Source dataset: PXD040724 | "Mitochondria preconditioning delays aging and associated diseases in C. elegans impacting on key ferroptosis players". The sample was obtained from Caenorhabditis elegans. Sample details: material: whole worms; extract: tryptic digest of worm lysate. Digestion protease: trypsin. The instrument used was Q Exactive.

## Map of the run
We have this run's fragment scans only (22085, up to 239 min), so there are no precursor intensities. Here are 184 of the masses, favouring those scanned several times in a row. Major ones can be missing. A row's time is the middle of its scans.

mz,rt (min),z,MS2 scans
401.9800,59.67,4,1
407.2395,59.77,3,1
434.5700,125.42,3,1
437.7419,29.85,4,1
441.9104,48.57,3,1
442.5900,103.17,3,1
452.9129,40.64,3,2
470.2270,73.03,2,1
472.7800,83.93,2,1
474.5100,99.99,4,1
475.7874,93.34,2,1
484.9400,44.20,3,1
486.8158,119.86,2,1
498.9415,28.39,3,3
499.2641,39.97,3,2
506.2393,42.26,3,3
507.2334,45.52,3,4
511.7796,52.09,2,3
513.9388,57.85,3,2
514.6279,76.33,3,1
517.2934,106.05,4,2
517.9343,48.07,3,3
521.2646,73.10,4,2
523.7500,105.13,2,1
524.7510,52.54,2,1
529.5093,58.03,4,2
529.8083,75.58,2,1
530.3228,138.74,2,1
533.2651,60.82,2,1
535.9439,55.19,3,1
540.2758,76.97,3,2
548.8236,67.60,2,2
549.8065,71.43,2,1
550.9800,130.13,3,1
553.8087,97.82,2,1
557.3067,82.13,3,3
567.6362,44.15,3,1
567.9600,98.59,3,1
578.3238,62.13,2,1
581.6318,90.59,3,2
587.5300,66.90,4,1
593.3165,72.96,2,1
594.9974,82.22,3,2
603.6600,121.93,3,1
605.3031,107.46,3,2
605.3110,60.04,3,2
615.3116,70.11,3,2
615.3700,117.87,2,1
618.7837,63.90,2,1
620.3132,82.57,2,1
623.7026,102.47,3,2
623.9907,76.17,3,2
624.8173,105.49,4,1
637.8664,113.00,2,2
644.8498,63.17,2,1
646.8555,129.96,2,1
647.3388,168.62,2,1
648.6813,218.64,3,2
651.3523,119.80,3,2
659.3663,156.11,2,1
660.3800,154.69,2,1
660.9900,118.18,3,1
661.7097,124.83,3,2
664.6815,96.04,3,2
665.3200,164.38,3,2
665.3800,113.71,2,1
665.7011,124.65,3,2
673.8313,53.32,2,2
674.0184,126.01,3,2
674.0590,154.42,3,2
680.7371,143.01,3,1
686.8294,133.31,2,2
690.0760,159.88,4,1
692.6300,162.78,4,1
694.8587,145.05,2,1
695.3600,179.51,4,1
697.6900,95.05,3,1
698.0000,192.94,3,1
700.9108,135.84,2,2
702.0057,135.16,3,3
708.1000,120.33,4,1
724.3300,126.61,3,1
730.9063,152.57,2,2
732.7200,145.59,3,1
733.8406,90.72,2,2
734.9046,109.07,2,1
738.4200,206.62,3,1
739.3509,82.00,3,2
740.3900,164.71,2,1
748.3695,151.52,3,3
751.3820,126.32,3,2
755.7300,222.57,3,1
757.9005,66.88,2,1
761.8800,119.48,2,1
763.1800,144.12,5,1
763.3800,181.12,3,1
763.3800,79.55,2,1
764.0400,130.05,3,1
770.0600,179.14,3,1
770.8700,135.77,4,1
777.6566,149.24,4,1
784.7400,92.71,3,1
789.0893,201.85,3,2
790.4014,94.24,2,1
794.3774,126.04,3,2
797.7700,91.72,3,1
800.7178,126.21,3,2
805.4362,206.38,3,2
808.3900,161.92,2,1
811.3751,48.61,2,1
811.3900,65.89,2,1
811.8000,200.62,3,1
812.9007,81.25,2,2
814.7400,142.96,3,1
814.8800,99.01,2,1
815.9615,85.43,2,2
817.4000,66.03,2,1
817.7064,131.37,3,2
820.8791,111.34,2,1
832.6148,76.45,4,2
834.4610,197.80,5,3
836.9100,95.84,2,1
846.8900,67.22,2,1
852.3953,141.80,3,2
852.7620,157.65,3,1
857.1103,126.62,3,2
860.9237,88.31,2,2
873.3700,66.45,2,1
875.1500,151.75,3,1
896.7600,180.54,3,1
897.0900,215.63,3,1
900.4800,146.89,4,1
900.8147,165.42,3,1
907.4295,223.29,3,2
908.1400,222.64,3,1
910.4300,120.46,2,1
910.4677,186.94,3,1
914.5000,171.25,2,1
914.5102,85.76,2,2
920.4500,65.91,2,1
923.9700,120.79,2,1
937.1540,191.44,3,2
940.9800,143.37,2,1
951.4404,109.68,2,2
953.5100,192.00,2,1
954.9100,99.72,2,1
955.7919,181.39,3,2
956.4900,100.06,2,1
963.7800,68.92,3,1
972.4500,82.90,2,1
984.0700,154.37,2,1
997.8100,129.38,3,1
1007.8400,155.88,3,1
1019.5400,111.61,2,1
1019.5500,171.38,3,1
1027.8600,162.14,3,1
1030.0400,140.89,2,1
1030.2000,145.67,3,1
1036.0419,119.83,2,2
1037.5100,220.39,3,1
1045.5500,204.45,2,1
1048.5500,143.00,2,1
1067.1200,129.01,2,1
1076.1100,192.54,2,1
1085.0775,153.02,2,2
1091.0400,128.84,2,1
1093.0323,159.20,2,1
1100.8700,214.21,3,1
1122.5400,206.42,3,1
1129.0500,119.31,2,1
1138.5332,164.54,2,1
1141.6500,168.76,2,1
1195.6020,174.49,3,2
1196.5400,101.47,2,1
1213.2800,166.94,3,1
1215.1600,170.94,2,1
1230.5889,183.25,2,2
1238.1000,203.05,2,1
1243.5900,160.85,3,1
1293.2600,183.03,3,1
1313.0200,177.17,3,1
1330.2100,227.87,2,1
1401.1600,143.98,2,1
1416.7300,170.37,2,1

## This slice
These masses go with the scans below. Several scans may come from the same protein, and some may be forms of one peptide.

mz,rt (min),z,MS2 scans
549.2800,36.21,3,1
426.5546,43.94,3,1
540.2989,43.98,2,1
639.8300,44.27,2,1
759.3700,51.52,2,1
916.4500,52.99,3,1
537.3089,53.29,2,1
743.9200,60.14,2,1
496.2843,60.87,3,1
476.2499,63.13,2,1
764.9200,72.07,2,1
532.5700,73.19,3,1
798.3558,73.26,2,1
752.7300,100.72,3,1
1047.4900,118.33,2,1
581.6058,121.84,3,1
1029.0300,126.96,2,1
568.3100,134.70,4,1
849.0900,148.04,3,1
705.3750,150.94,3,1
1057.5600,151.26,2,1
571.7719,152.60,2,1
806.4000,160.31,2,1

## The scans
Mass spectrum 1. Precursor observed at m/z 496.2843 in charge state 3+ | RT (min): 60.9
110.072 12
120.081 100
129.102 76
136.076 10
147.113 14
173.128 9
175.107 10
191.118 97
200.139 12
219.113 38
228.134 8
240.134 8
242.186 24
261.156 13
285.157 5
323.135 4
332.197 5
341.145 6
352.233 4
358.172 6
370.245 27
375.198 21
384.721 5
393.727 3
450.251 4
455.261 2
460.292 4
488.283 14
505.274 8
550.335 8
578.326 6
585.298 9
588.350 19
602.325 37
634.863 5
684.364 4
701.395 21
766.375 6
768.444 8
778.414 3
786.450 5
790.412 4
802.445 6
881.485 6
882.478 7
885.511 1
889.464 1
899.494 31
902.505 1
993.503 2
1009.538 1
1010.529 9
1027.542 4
Suggested sequence: AFLKQPTVNLNNK (very high, 99%)
Source protein: Small ribosomal subunit protein uS17 (rps-11, Q20206)
Fragment matches:
- y1, 147.113
- y2, 261.156
- y3, 375.198
- y4, 488.283
- y5, 602.325
- y6, 701.395
- y7, 802.445
- y8, 899.494
- y8(2+), 450.251
- y10(2+), 578.326
- y11(2+), 634.863
- b2, 219.113
- b3, 332.197
- b4, 460.292
- b5, 588.350
- b7, 786.450
- b7(2+), 393.727
- b8, 885.511
- y1-H2O, 129.102
- y3-NH3, 358.172
- y5-NH3, 585.298
- y6-NH3, 684.364
- y8-H2O, 881.485
- y9-H2O, 1009.538
- y9-NH3, 1010.529
- y9-H2O(2+), 505.274
- b7-H2O, 768.444
- b7-H2O(2+), 384.721
- a2, 191.118
- int NL-CO, 200.139
- int NL, 228.134
- int LK, 242.186
- int LKQ, 370.245
- int KQPT, 455.261
- imm(F), 120.081

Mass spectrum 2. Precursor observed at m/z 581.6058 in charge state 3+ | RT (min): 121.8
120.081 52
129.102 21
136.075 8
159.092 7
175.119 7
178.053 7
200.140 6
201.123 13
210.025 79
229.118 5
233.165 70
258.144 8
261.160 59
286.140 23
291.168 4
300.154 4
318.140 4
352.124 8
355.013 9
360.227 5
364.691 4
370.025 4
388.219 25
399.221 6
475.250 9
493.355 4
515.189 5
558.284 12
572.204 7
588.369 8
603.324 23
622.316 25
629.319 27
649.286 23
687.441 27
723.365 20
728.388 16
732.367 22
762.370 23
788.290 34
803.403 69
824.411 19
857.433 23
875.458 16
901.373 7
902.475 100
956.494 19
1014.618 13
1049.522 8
Suggested sequence: (ac)-GDHYGFSLTTFSPSGK (very high, 99%)
Source protein: Proteasome subunit alpha type-2 (pas-2, Q27488)
Fragment matches:
- y3, 291.168
- y4, 388.219
- y5, 475.250
- y6, 622.316
- y7, 723.365
- y8, 824.411
- b3, 352.124
- b4, 515.189
- b5, 572.204
- y1-H2O, 129.102
- b7-H2O, 788.290
- b8-H2O, 901.373
- imm(F), 120.081
- imm(Y), 136.075

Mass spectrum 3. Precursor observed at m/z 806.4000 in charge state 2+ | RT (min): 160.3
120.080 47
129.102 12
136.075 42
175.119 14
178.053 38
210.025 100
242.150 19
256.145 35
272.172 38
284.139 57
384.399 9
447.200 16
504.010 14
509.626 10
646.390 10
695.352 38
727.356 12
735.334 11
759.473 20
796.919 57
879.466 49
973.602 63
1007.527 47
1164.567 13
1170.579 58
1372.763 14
Suggested sequence: GTPWYQALFFEPR (very high, 99%)
Source protein: SSD domain-containing protein (ptr-24, B6VQ56)
Fragment matches:
- y1, 175.119
- y2, 272.172
- y5, 695.352
- y7, 879.466
- y8, 1007.527
- y9, 1170.579
- y11(2+), 727.356
- int PW-CO, 256.145
- int PW, 284.139
- int PWY, 447.200
- imm(F), 120.080
- imm(Y), 136.075

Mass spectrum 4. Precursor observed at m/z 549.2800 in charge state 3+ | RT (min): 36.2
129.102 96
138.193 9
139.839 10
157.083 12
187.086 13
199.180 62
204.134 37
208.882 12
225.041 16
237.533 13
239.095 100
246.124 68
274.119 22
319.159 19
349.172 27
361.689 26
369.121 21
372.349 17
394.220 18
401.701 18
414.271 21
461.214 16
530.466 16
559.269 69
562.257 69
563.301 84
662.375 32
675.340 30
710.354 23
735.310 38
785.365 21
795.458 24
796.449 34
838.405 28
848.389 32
Suggested sequence: KATEEPEQAVTISDK (high, 90%)
Source protein: Protein CDV3 homolog (CELE_F42A10.5, Q20310)
Fragment matches:
- y3, 349.172
- y5, 563.301
- y6, 662.375
- b5, 559.269
- b7, 785.365
- y1-H2O, 129.102

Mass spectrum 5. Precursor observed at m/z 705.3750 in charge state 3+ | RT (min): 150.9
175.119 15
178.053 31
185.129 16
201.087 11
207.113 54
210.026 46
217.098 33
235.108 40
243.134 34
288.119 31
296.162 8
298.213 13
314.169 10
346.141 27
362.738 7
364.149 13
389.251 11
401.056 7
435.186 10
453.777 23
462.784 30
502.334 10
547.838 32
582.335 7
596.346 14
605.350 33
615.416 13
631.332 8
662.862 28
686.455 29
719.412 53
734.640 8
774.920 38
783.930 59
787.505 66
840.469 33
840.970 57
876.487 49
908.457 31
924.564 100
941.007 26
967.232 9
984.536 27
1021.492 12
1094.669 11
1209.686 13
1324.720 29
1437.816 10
Suggested sequence: FSEALELDDGIHTALLTLR (very high, 99%)
Source protein: Proteasome subunit alpha type-2 (pas-2, Q27488)
Fragment matches:
- y1, 175.119
- y3, 389.251
- y4, 502.334
- y5, 615.416
- y6, 686.455
- y7, 787.505
- y8, 924.564
- y8(2+), 462.784
- y10, 1094.669
- y10(2+), 547.838
- y11, 1209.686
- y11(2+), 605.350
- y12, 1324.720
- y12(2+), 662.862
- y13, 1437.816
- y13(2+), 719.412
- y14(2+), 783.930
- y15(2+), 840.469
- b2, 235.108
- b3, 364.149
- b4, 435.186
- y8-H2O(2+), 453.777
- y11-H2O(2+), 596.346
- y14-H2O(2+), 774.920
- b2-H2O, 217.098
- b3-H2O, 346.141
- a2, 207.113
- int AL, 185.129
- int EA, 201.087
- int LE, 243.134
- int SEA, 288.119
- int EAL-H2O, 296.162
- int ALL, 298.213
- int EAL, 314.169
- y15(2+) 13C, 840.970

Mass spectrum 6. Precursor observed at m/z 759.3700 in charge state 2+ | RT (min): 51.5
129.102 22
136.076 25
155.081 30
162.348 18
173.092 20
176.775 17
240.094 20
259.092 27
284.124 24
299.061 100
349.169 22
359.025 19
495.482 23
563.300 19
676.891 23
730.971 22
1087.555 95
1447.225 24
Suggested sequence: ATEEPEQAVTISDK (high, 90%)
Source protein: Protein CDV3 homolog (CELE_F42A10.5, Q20310)
Fragment matches:
- y3, 349.169
- y5, 563.300
- y10, 1087.555
- b2, 173.092
- y1-H2O, 129.102
- b2-H2O, 155.081
- b3-H2O, 284.124

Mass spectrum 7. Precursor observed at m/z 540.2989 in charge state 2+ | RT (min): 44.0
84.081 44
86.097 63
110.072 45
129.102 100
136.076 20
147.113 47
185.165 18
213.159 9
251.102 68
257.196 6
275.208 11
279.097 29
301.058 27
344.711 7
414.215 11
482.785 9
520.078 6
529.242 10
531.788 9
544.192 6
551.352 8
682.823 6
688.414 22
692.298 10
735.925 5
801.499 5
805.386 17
Suggested sequence: DYLHYIKK (very high, 99%)
Source protein: Small ribosomal subunit protein uS17 (rps-11, Q20206)
Fragment matches:
- y1, 147.113
- y2, 275.208
- y4, 551.352
- y5, 688.414
- y5(2+), 344.711
- y6, 801.499
- y7(2+), 482.785
- b2, 279.097
- b4, 529.242
- b5, 692.298
- b6, 805.386
- y1-H2O, 129.102
- y2-H2O, 257.196
- a2, 251.102
- p-NH3(2+), 531.788
- int YLH, 414.215
- imm(K-NH3), 84.081
- imm(L/I), 86.097
- imm(H), 110.072
- imm(Y), 136.076

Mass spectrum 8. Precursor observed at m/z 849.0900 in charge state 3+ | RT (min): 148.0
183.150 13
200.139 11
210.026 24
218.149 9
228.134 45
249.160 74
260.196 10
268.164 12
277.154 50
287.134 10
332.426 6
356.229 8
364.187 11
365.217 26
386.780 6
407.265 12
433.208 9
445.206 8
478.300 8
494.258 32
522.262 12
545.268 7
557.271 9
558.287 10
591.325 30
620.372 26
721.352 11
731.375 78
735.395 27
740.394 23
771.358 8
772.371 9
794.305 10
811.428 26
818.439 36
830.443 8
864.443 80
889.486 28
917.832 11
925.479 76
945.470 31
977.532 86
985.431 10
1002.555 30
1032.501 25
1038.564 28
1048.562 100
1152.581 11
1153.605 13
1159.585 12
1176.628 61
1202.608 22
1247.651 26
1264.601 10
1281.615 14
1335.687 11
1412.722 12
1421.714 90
Suggested sequence: no peptide assigned
Several fragments fit a peptide of similar m/z: YLSSAQAIEDAAAFIK (2+, m/z 849.44): y2 260.196, b2 277.154, b3 364.187, y3 407.265, y4 478.300, y6 620.372, b7 721.352, y8 864.443, y9 977.532, y10 1048.562, y11 1176.628

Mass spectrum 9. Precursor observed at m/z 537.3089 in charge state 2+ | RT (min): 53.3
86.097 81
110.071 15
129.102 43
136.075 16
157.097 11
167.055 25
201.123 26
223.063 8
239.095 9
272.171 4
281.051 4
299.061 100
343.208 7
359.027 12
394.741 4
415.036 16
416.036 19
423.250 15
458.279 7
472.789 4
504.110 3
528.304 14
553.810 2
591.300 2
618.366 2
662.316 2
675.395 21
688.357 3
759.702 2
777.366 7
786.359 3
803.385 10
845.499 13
Suggested sequence: EVGLGFKAPR (very high, 99%)
Source protein: Small ribosomal subunit protein uS17 (rps-11, Q20206)
Fragment matches:
- y2, 272.171
- y3, 343.208
- y5, 618.366
- y6, 675.395
- y7(2+), 394.741
- y8, 845.499
- y8(2+), 423.250
- y9(2+), 472.789
- a2, 201.123
- p-H2O(2+), 528.304
- imm(L/I), 86.097

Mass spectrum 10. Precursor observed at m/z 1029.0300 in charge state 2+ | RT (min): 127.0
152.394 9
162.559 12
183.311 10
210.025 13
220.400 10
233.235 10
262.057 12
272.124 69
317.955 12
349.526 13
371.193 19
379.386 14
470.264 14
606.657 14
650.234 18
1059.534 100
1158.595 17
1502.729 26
Suggested sequence: DGVVLATENVGSVLTDDQPK (high, 90%)
Source protein: Proteasome subunit alpha type-2 (pas-2, Q27488)
Fragment matches:
- y10, 1059.534
- y11, 1158.595
- y14, 1502.729
- b3, 272.124
- b4, 371.193

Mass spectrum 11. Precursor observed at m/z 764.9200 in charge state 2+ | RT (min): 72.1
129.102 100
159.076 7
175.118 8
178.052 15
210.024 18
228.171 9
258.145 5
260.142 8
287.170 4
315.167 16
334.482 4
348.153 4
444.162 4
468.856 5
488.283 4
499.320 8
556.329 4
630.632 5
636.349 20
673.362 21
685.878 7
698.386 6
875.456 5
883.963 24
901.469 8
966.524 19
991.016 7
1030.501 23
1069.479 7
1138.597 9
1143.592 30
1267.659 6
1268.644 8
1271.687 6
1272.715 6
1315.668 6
Suggested sequence: SAVKIEEVGQALER (very high, 99%)
Source protein: Protein CDV3 homolog (CELE_F42A10.5, Q20310)
Fragment matches:
- y1, 175.118
- y4, 488.283
- y6, 673.362
- y8, 901.469
- y9, 1030.501
- y10, 1143.592
- y11, 1271.687
- y11(2+), 636.349
- y12(2+), 685.878
- b2, 159.076
- b3, 258.145
- b5, 499.320

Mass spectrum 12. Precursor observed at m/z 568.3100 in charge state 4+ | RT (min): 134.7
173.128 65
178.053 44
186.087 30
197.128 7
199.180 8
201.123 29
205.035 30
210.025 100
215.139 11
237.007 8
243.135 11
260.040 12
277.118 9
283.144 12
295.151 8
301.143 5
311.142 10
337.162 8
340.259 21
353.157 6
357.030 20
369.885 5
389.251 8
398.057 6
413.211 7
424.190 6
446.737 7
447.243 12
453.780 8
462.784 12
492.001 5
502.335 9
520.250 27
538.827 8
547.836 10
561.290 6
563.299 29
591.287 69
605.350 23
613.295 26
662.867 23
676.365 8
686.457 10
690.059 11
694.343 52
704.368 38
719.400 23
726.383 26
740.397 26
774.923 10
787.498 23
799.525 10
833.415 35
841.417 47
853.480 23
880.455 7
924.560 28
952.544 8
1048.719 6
Relative to scan 5, the neutral mass is about 156.11 Da heavier. Shared peaks include scan 5's y6, y7, y8, y8(2+), y10(2+), y11(2+), y12(2+) and y13(2+). Moved by the same mass: scan 5's b3 to 520.250 (b4 here), b4 to 591.287 (b5 here).
Suggested sequence: RFSEALELDDGIHTALLTLR (very high, 99%)
Source protein: Proteasome subunit alpha type-2 (pas-2, Q27488)
Fragment matches:
- y3, 389.251
- y4, 502.335
- y6, 686.457
- y7, 787.498
- y8, 924.560
- y8(2+), 462.784
- y10(2+), 547.836
- y11(2+), 605.350
- y12(2+), 662.867
- y13(2+), 719.400
- b4, 520.250
- b5, 591.287
- b6, 704.368
- b7, 833.415
- y8-H2O(2+), 453.780
- y10-H2O(2+), 538.827
- y14-H2O(2+), 774.923

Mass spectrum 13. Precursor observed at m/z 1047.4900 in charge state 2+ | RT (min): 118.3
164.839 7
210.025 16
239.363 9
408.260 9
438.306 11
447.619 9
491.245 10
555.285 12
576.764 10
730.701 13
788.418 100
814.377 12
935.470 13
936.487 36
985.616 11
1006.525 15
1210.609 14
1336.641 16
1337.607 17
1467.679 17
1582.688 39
Suggested sequence: AAAANLDMGSDAAFPSLADASK (high, 90%)
Source protein: Protein CDV3 homolog (CELE_F42A10.5, Q20310)
Fragment matches:
- y5, 491.245
- y8, 788.418
- y9, 935.470
- y10, 1006.525
- y14, 1336.641
- y15, 1467.679
- y16, 1582.688

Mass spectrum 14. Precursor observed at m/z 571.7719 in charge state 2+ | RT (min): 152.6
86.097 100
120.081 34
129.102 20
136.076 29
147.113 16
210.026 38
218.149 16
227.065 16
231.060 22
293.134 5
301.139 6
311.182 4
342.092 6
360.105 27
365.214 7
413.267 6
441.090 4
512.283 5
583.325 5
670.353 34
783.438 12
Suggested sequence: (ac)-SDDLSAFFAK (very high, 99%)
Source protein: Protein CDV3 homolog (CELE_F42A10.5, Q20310)
Fragment matches:
- y1, 147.113
- y2, 218.149
- y3, 365.214
- y4, 512.283
- y5, 583.325
- y6, 670.353
- y7, 783.438
- b3, 360.105
- y1-H2O, 129.102
- b2-H2O, 227.065
- b3-H2O, 342.092
- int DD, 231.060
- imm(L/I), 86.097
- imm(F), 120.081

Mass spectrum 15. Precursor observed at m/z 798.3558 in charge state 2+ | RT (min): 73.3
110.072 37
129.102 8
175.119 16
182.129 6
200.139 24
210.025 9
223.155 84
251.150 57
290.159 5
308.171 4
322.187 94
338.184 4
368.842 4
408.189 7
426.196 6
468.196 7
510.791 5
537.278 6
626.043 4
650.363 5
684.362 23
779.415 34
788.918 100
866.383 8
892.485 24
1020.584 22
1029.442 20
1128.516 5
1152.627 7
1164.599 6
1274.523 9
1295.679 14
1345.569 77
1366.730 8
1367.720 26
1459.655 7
Suggested sequence: HIGC(cam)VYSGMGPDFR (very high, 99%)
Source protein: Proteasome subunit alpha type-2 (pas-2, Q27488)
Fragment matches:
- y1, 175.119
- y2, 322.187
- y8, 866.383
- y9, 1029.442
- y10, 1128.516
- y12, 1345.569
- b2, 251.150
- b3, 308.171
- b4, 468.196
- b12, 1274.523
- b3-H2O, 290.159
- a2, 223.155
- imm(H), 110.072
Probably mixed in: QVAGSMKLELAQYR (2+, m/z 797.42): y2 338.184, y4 537.278, y5 650.363, y7 892.485, y8 1020.584, y11 1295.679

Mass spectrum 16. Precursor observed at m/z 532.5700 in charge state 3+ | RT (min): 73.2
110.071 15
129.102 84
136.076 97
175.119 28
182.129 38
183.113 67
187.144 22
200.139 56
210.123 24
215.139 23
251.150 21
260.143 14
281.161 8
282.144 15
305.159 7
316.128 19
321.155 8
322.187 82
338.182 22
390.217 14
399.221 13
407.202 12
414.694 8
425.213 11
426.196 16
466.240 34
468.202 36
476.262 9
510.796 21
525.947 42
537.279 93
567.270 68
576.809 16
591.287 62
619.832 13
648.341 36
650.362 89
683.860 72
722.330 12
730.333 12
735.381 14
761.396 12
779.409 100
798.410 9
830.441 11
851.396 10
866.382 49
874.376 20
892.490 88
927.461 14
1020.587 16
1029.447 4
Same neutral mass as scan 15, in a different charge state and at about the same time. The peaks in common include scan 15's b2, b4, y1, y2, y8 and y9.
Suggested sequence: HIGC(cam)VYSGMGPDFR (high, 90%)
Source protein: Proteasome subunit alpha type-2 (pas-2, Q27488)
Fragment matches:
- y1, 175.119
- y2, 322.187
- y5, 591.287
- y6, 722.330
- y8, 866.382
- y9, 1029.447
- b2, 251.150
- b4, 468.202
- b5, 567.270
- b6, 730.333
- y2-NH3, 305.159
- imm(H), 110.071
- imm(Y), 136.076
Probably mixed in: QVAGSMKLELAQYR (3+, m/z 531.95): y2 338.182, y3 466.240, y4 537.279, y5 650.362, y6 779.409, y7 892.490, y8 1020.587

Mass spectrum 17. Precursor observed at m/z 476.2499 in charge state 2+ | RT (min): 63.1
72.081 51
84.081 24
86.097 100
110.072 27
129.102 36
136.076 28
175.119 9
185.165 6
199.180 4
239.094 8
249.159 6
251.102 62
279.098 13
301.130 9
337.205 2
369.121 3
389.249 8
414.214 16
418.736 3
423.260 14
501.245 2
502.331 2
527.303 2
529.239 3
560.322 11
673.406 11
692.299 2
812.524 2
Compared with scan 7, this peptide measures about 128.10 Da lighter. The peaks in common include scan 7's b2, b4 and b5. Shifted by that mass, divided by the ion's charge: that scan's y4 to 423.260 (y3 here), y5 to 560.322 (y4 here), y6 to 673.406 (y5 here), y7(2+) to 418.736 (y6(2+) here).
Suggested sequence: DYLHYIK (very high, 99%)
Source protein: Small ribosomal subunit protein uS17 (rps-11, Q20206)
Fragment matches:
- y3, 423.260
- y4, 560.322
- y5, 673.406
- y5(2+), 337.205
- y6(2+), 418.736
- b2, 279.098
- b4, 529.239
- b5, 692.299
- y1-H2O, 129.102
- a2, 251.102
- a4, 501.245
- int HY, 301.130
- int YLH, 414.214
- imm(K-NH3), 84.081
- imm(L/I), 86.097
- imm(H), 110.072
- imm(Y), 136.076

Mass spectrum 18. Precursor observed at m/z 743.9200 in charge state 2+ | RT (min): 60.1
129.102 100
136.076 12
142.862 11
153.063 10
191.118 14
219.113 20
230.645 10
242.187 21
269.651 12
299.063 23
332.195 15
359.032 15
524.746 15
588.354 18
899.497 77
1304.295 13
The same neutral mass as scan 1, at another charge. The peaks in common include scan 1's b2, b3, b5 and y8.
Suggested sequence: AFLKQPTVNLNNK (high, 90%)
Source protein: Small ribosomal subunit protein uS17 (rps-11, Q20206)
Fragment matches:
- y8, 899.497
- b2, 219.113
- b3, 332.195
- b5, 588.354
- y1-H2O, 129.102
- a2, 191.118

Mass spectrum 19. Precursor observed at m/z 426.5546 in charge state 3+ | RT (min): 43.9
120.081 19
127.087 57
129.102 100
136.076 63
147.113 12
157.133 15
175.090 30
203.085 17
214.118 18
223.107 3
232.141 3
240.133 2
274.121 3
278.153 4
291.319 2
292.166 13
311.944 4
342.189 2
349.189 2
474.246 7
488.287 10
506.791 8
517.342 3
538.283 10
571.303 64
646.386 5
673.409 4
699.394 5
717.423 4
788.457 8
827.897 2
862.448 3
Suggested sequence: AMAAAYKPPAMR (very high, 99%)
Source protein: Protein CDV3 homolog (CELE_F42A10.5, Q20310)
Fragment matches:
- y4, 474.246
- y5, 571.303
- y6, 699.394
- y7, 862.448
- y10(2+), 538.283
- b2, 203.085
- b3, 274.121
- a2, 175.090
- int AAA, 214.118
- int YK, 292.166
- imm(Y), 136.076

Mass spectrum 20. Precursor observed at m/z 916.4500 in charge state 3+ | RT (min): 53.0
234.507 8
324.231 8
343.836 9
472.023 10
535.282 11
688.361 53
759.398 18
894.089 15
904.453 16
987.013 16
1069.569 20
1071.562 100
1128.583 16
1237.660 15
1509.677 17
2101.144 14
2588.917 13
Suggested sequence: MMSAANPAPARNEPAPAPAAAAPASSGAAK selected as M+1 (very low, 35%); alternatively MMSAAN(deam)PAPARNEPAPAPAAAAPASSGAAK (very low, 15%); alternatively MMSAANPAPARN(deam)EPAPAPAAAAPASSGAAK (very low, 10%)
The extra dalton could be deamidation or an isotope peak.
Source protein: Protein CDV3 homolog (CELE_F42A10.5, Q20310), if the peptide is right
Fragment matches (best match):
- y8, 688.361
- y9, 759.398
- y13, 1069.569
- y13(2+), 535.282
- y15, 1237.660
- y22(2+), 987.013
- b15, 1509.677

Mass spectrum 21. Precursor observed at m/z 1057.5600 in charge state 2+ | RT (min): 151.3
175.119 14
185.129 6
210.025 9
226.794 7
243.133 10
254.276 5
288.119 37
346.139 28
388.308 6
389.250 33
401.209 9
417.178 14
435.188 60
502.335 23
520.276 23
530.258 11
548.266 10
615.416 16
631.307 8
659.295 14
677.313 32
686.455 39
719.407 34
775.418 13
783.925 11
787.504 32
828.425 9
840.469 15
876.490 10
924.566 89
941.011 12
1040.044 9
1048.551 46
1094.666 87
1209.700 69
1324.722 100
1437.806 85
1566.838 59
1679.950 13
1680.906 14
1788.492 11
The same neutral mass as scan 5, at another charge and at about the same time. Shared peaks include that scan's y8, y10, y11, y12, y13, y13(2+), y14(2+) and y15(2+).
Suggested sequence: FSEALELDDGIHTALLTLR (very high, 99%)
Source protein: Proteasome subunit alpha type-2 (pas-2, Q27488)
Fragment matches:
- y1, 175.119
- y3, 389.250
- y4, 502.335
- y5, 615.416
- y6, 686.455
- y7, 787.504
- y8, 924.566
- y10, 1094.666
- y11, 1209.700
- y12, 1324.722
- y13, 1437.806
- y13(2+), 719.407
- y14, 1566.838
- y14(2+), 783.925
- y15, 1679.950
- y15(2+), 840.469
- b4, 435.188
- b5, 548.266
- b6, 677.313
- y14-NH3(2+), 775.418
- b3-H2O, 346.139
- b4-H2O, 417.178
- b5-H2O, 530.258
- a5, 520.276
- p-H2O(2+), 1048.551
- int AL, 185.129
- int LE, 243.133
- int SEA, 288.119

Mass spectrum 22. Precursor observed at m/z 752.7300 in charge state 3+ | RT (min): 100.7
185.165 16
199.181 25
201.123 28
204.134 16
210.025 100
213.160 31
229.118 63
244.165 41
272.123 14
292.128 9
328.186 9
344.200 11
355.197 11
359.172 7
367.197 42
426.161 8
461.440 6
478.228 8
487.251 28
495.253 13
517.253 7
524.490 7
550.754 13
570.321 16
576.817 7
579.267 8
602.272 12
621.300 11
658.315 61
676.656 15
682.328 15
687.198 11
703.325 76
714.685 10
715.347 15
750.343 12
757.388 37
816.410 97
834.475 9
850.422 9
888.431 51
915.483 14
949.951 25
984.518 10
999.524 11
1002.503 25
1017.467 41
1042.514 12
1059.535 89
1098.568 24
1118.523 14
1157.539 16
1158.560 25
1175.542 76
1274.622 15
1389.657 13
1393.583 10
Suggested sequence: AKDGVVLATENVGSVLTDDQPK (very high, 99%)
Source protein: Proteasome subunit alpha type-2 (pas-2, Q27488)
Fragment matches:
- y2, 244.165
- y4, 487.251
- y5, 602.272
- y6, 703.325
- y7, 816.410
- y8, 915.483
- y9, 1002.503
- y10, 1059.535
- b6, 570.321
- b10, 984.518
- b11, 1098.568
- y3-NH3, 355.197
- y10-NH3, 1042.514
- int DGV, 272.123

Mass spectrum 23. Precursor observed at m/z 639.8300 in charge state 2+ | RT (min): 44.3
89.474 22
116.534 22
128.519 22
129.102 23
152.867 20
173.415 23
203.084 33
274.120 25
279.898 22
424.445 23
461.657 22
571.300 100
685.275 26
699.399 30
Suggested sequence: AMAAAYKPPAMR selected as M+1 (high, 90%)
Source protein: Protein CDV3 homolog (CELE_F42A10.5, Q20310)
Fragment matches:
- y5, 571.300
- y6, 699.399
- b2, 203.084
- b3, 274.120

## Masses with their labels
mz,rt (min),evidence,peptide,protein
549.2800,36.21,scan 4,KATEEPEQAVTISDK,Protein CDV3 homolog (Q20310)
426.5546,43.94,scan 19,AMAAAYKPPAMR,Protein CDV3 homolog (Q20310)
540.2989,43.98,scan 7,DYLHYIKK,rps-11
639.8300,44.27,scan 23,AMAAAYKPPAMR selected as M+1,Protein CDV3 homolog (Q20310)
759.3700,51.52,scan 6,ATEEPEQAVTISDK,Protein CDV3 homolog (Q20310)
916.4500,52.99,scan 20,MMSAANPAPARNEPAPAPAAAAPASSGAAK selected as M+1 (only a guess),"Protein CDV3 homolog (Q20310), if the peptide is right"
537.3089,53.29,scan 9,EVGLGFKAPR,rps-11
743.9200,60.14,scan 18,AFLKQPTVNLNNK,rps-11
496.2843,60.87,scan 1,AFLKQPTVNLNNK,rps-11
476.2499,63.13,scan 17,DYLHYIK,rps-11
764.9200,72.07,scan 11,SAVKIEEVGQALER,Protein CDV3 homolog (Q20310)
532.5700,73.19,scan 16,HIGC(cam)VYSGMGPDFR,pas-2
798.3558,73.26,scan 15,HIGC(cam)VYSGMGPDFR,pas-2
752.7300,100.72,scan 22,AKDGVVLATENVGSVLTDDQPK,pas-2
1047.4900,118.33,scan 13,AAAANLDMGSDAAFPSLADASK,Protein CDV3 homolog (Q20310)
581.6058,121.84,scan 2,(ac)-GDHYGFSLTTFSPSGK,pas-2
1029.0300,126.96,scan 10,DGVVLATENVGSVLTDDQPK,pas-2
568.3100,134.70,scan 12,RFSEALELDDGIHTALLTLR,pas-2
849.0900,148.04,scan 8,no label,-
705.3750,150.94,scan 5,FSEALELDDGIHTALLTLR,pas-2
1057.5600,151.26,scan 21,FSEALELDDGIHTALLTLR,pas-2
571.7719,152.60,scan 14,(ac)-SDDLSAFFAK,Protein CDV3 homolog (Q20310)
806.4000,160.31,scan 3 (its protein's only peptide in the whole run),GTPWYQALFFEPR,ptr-24 (rests on one peptide)

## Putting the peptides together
- Scans 1, 7, 9, 17 and 18: 4 peptides of Small ribosomal subunit protein uS17 (rps-11, Q20206). These scans cover residues 8-20, 36-45 and 88-95 of its 155 residues.
- Scans 2, 5, 10, 12, 15, 16, 21 and 22: 6 peptides of Proteasome subunit alpha type-2 (pas-2, Q27488). These scans cover residues 2-17, 39-60, 67-80 and 175-194 of its 231 residues.
- Scans 4, 6, 11, 13, 14, 19 and 23: 6 peptides of Protein CDV3 homolog (CELE_F42A10.5, Q20310). These scans cover residues 2-11, 19-32, 117-143 and 153-174 of its 272 residues. Scan 20 may belong here too.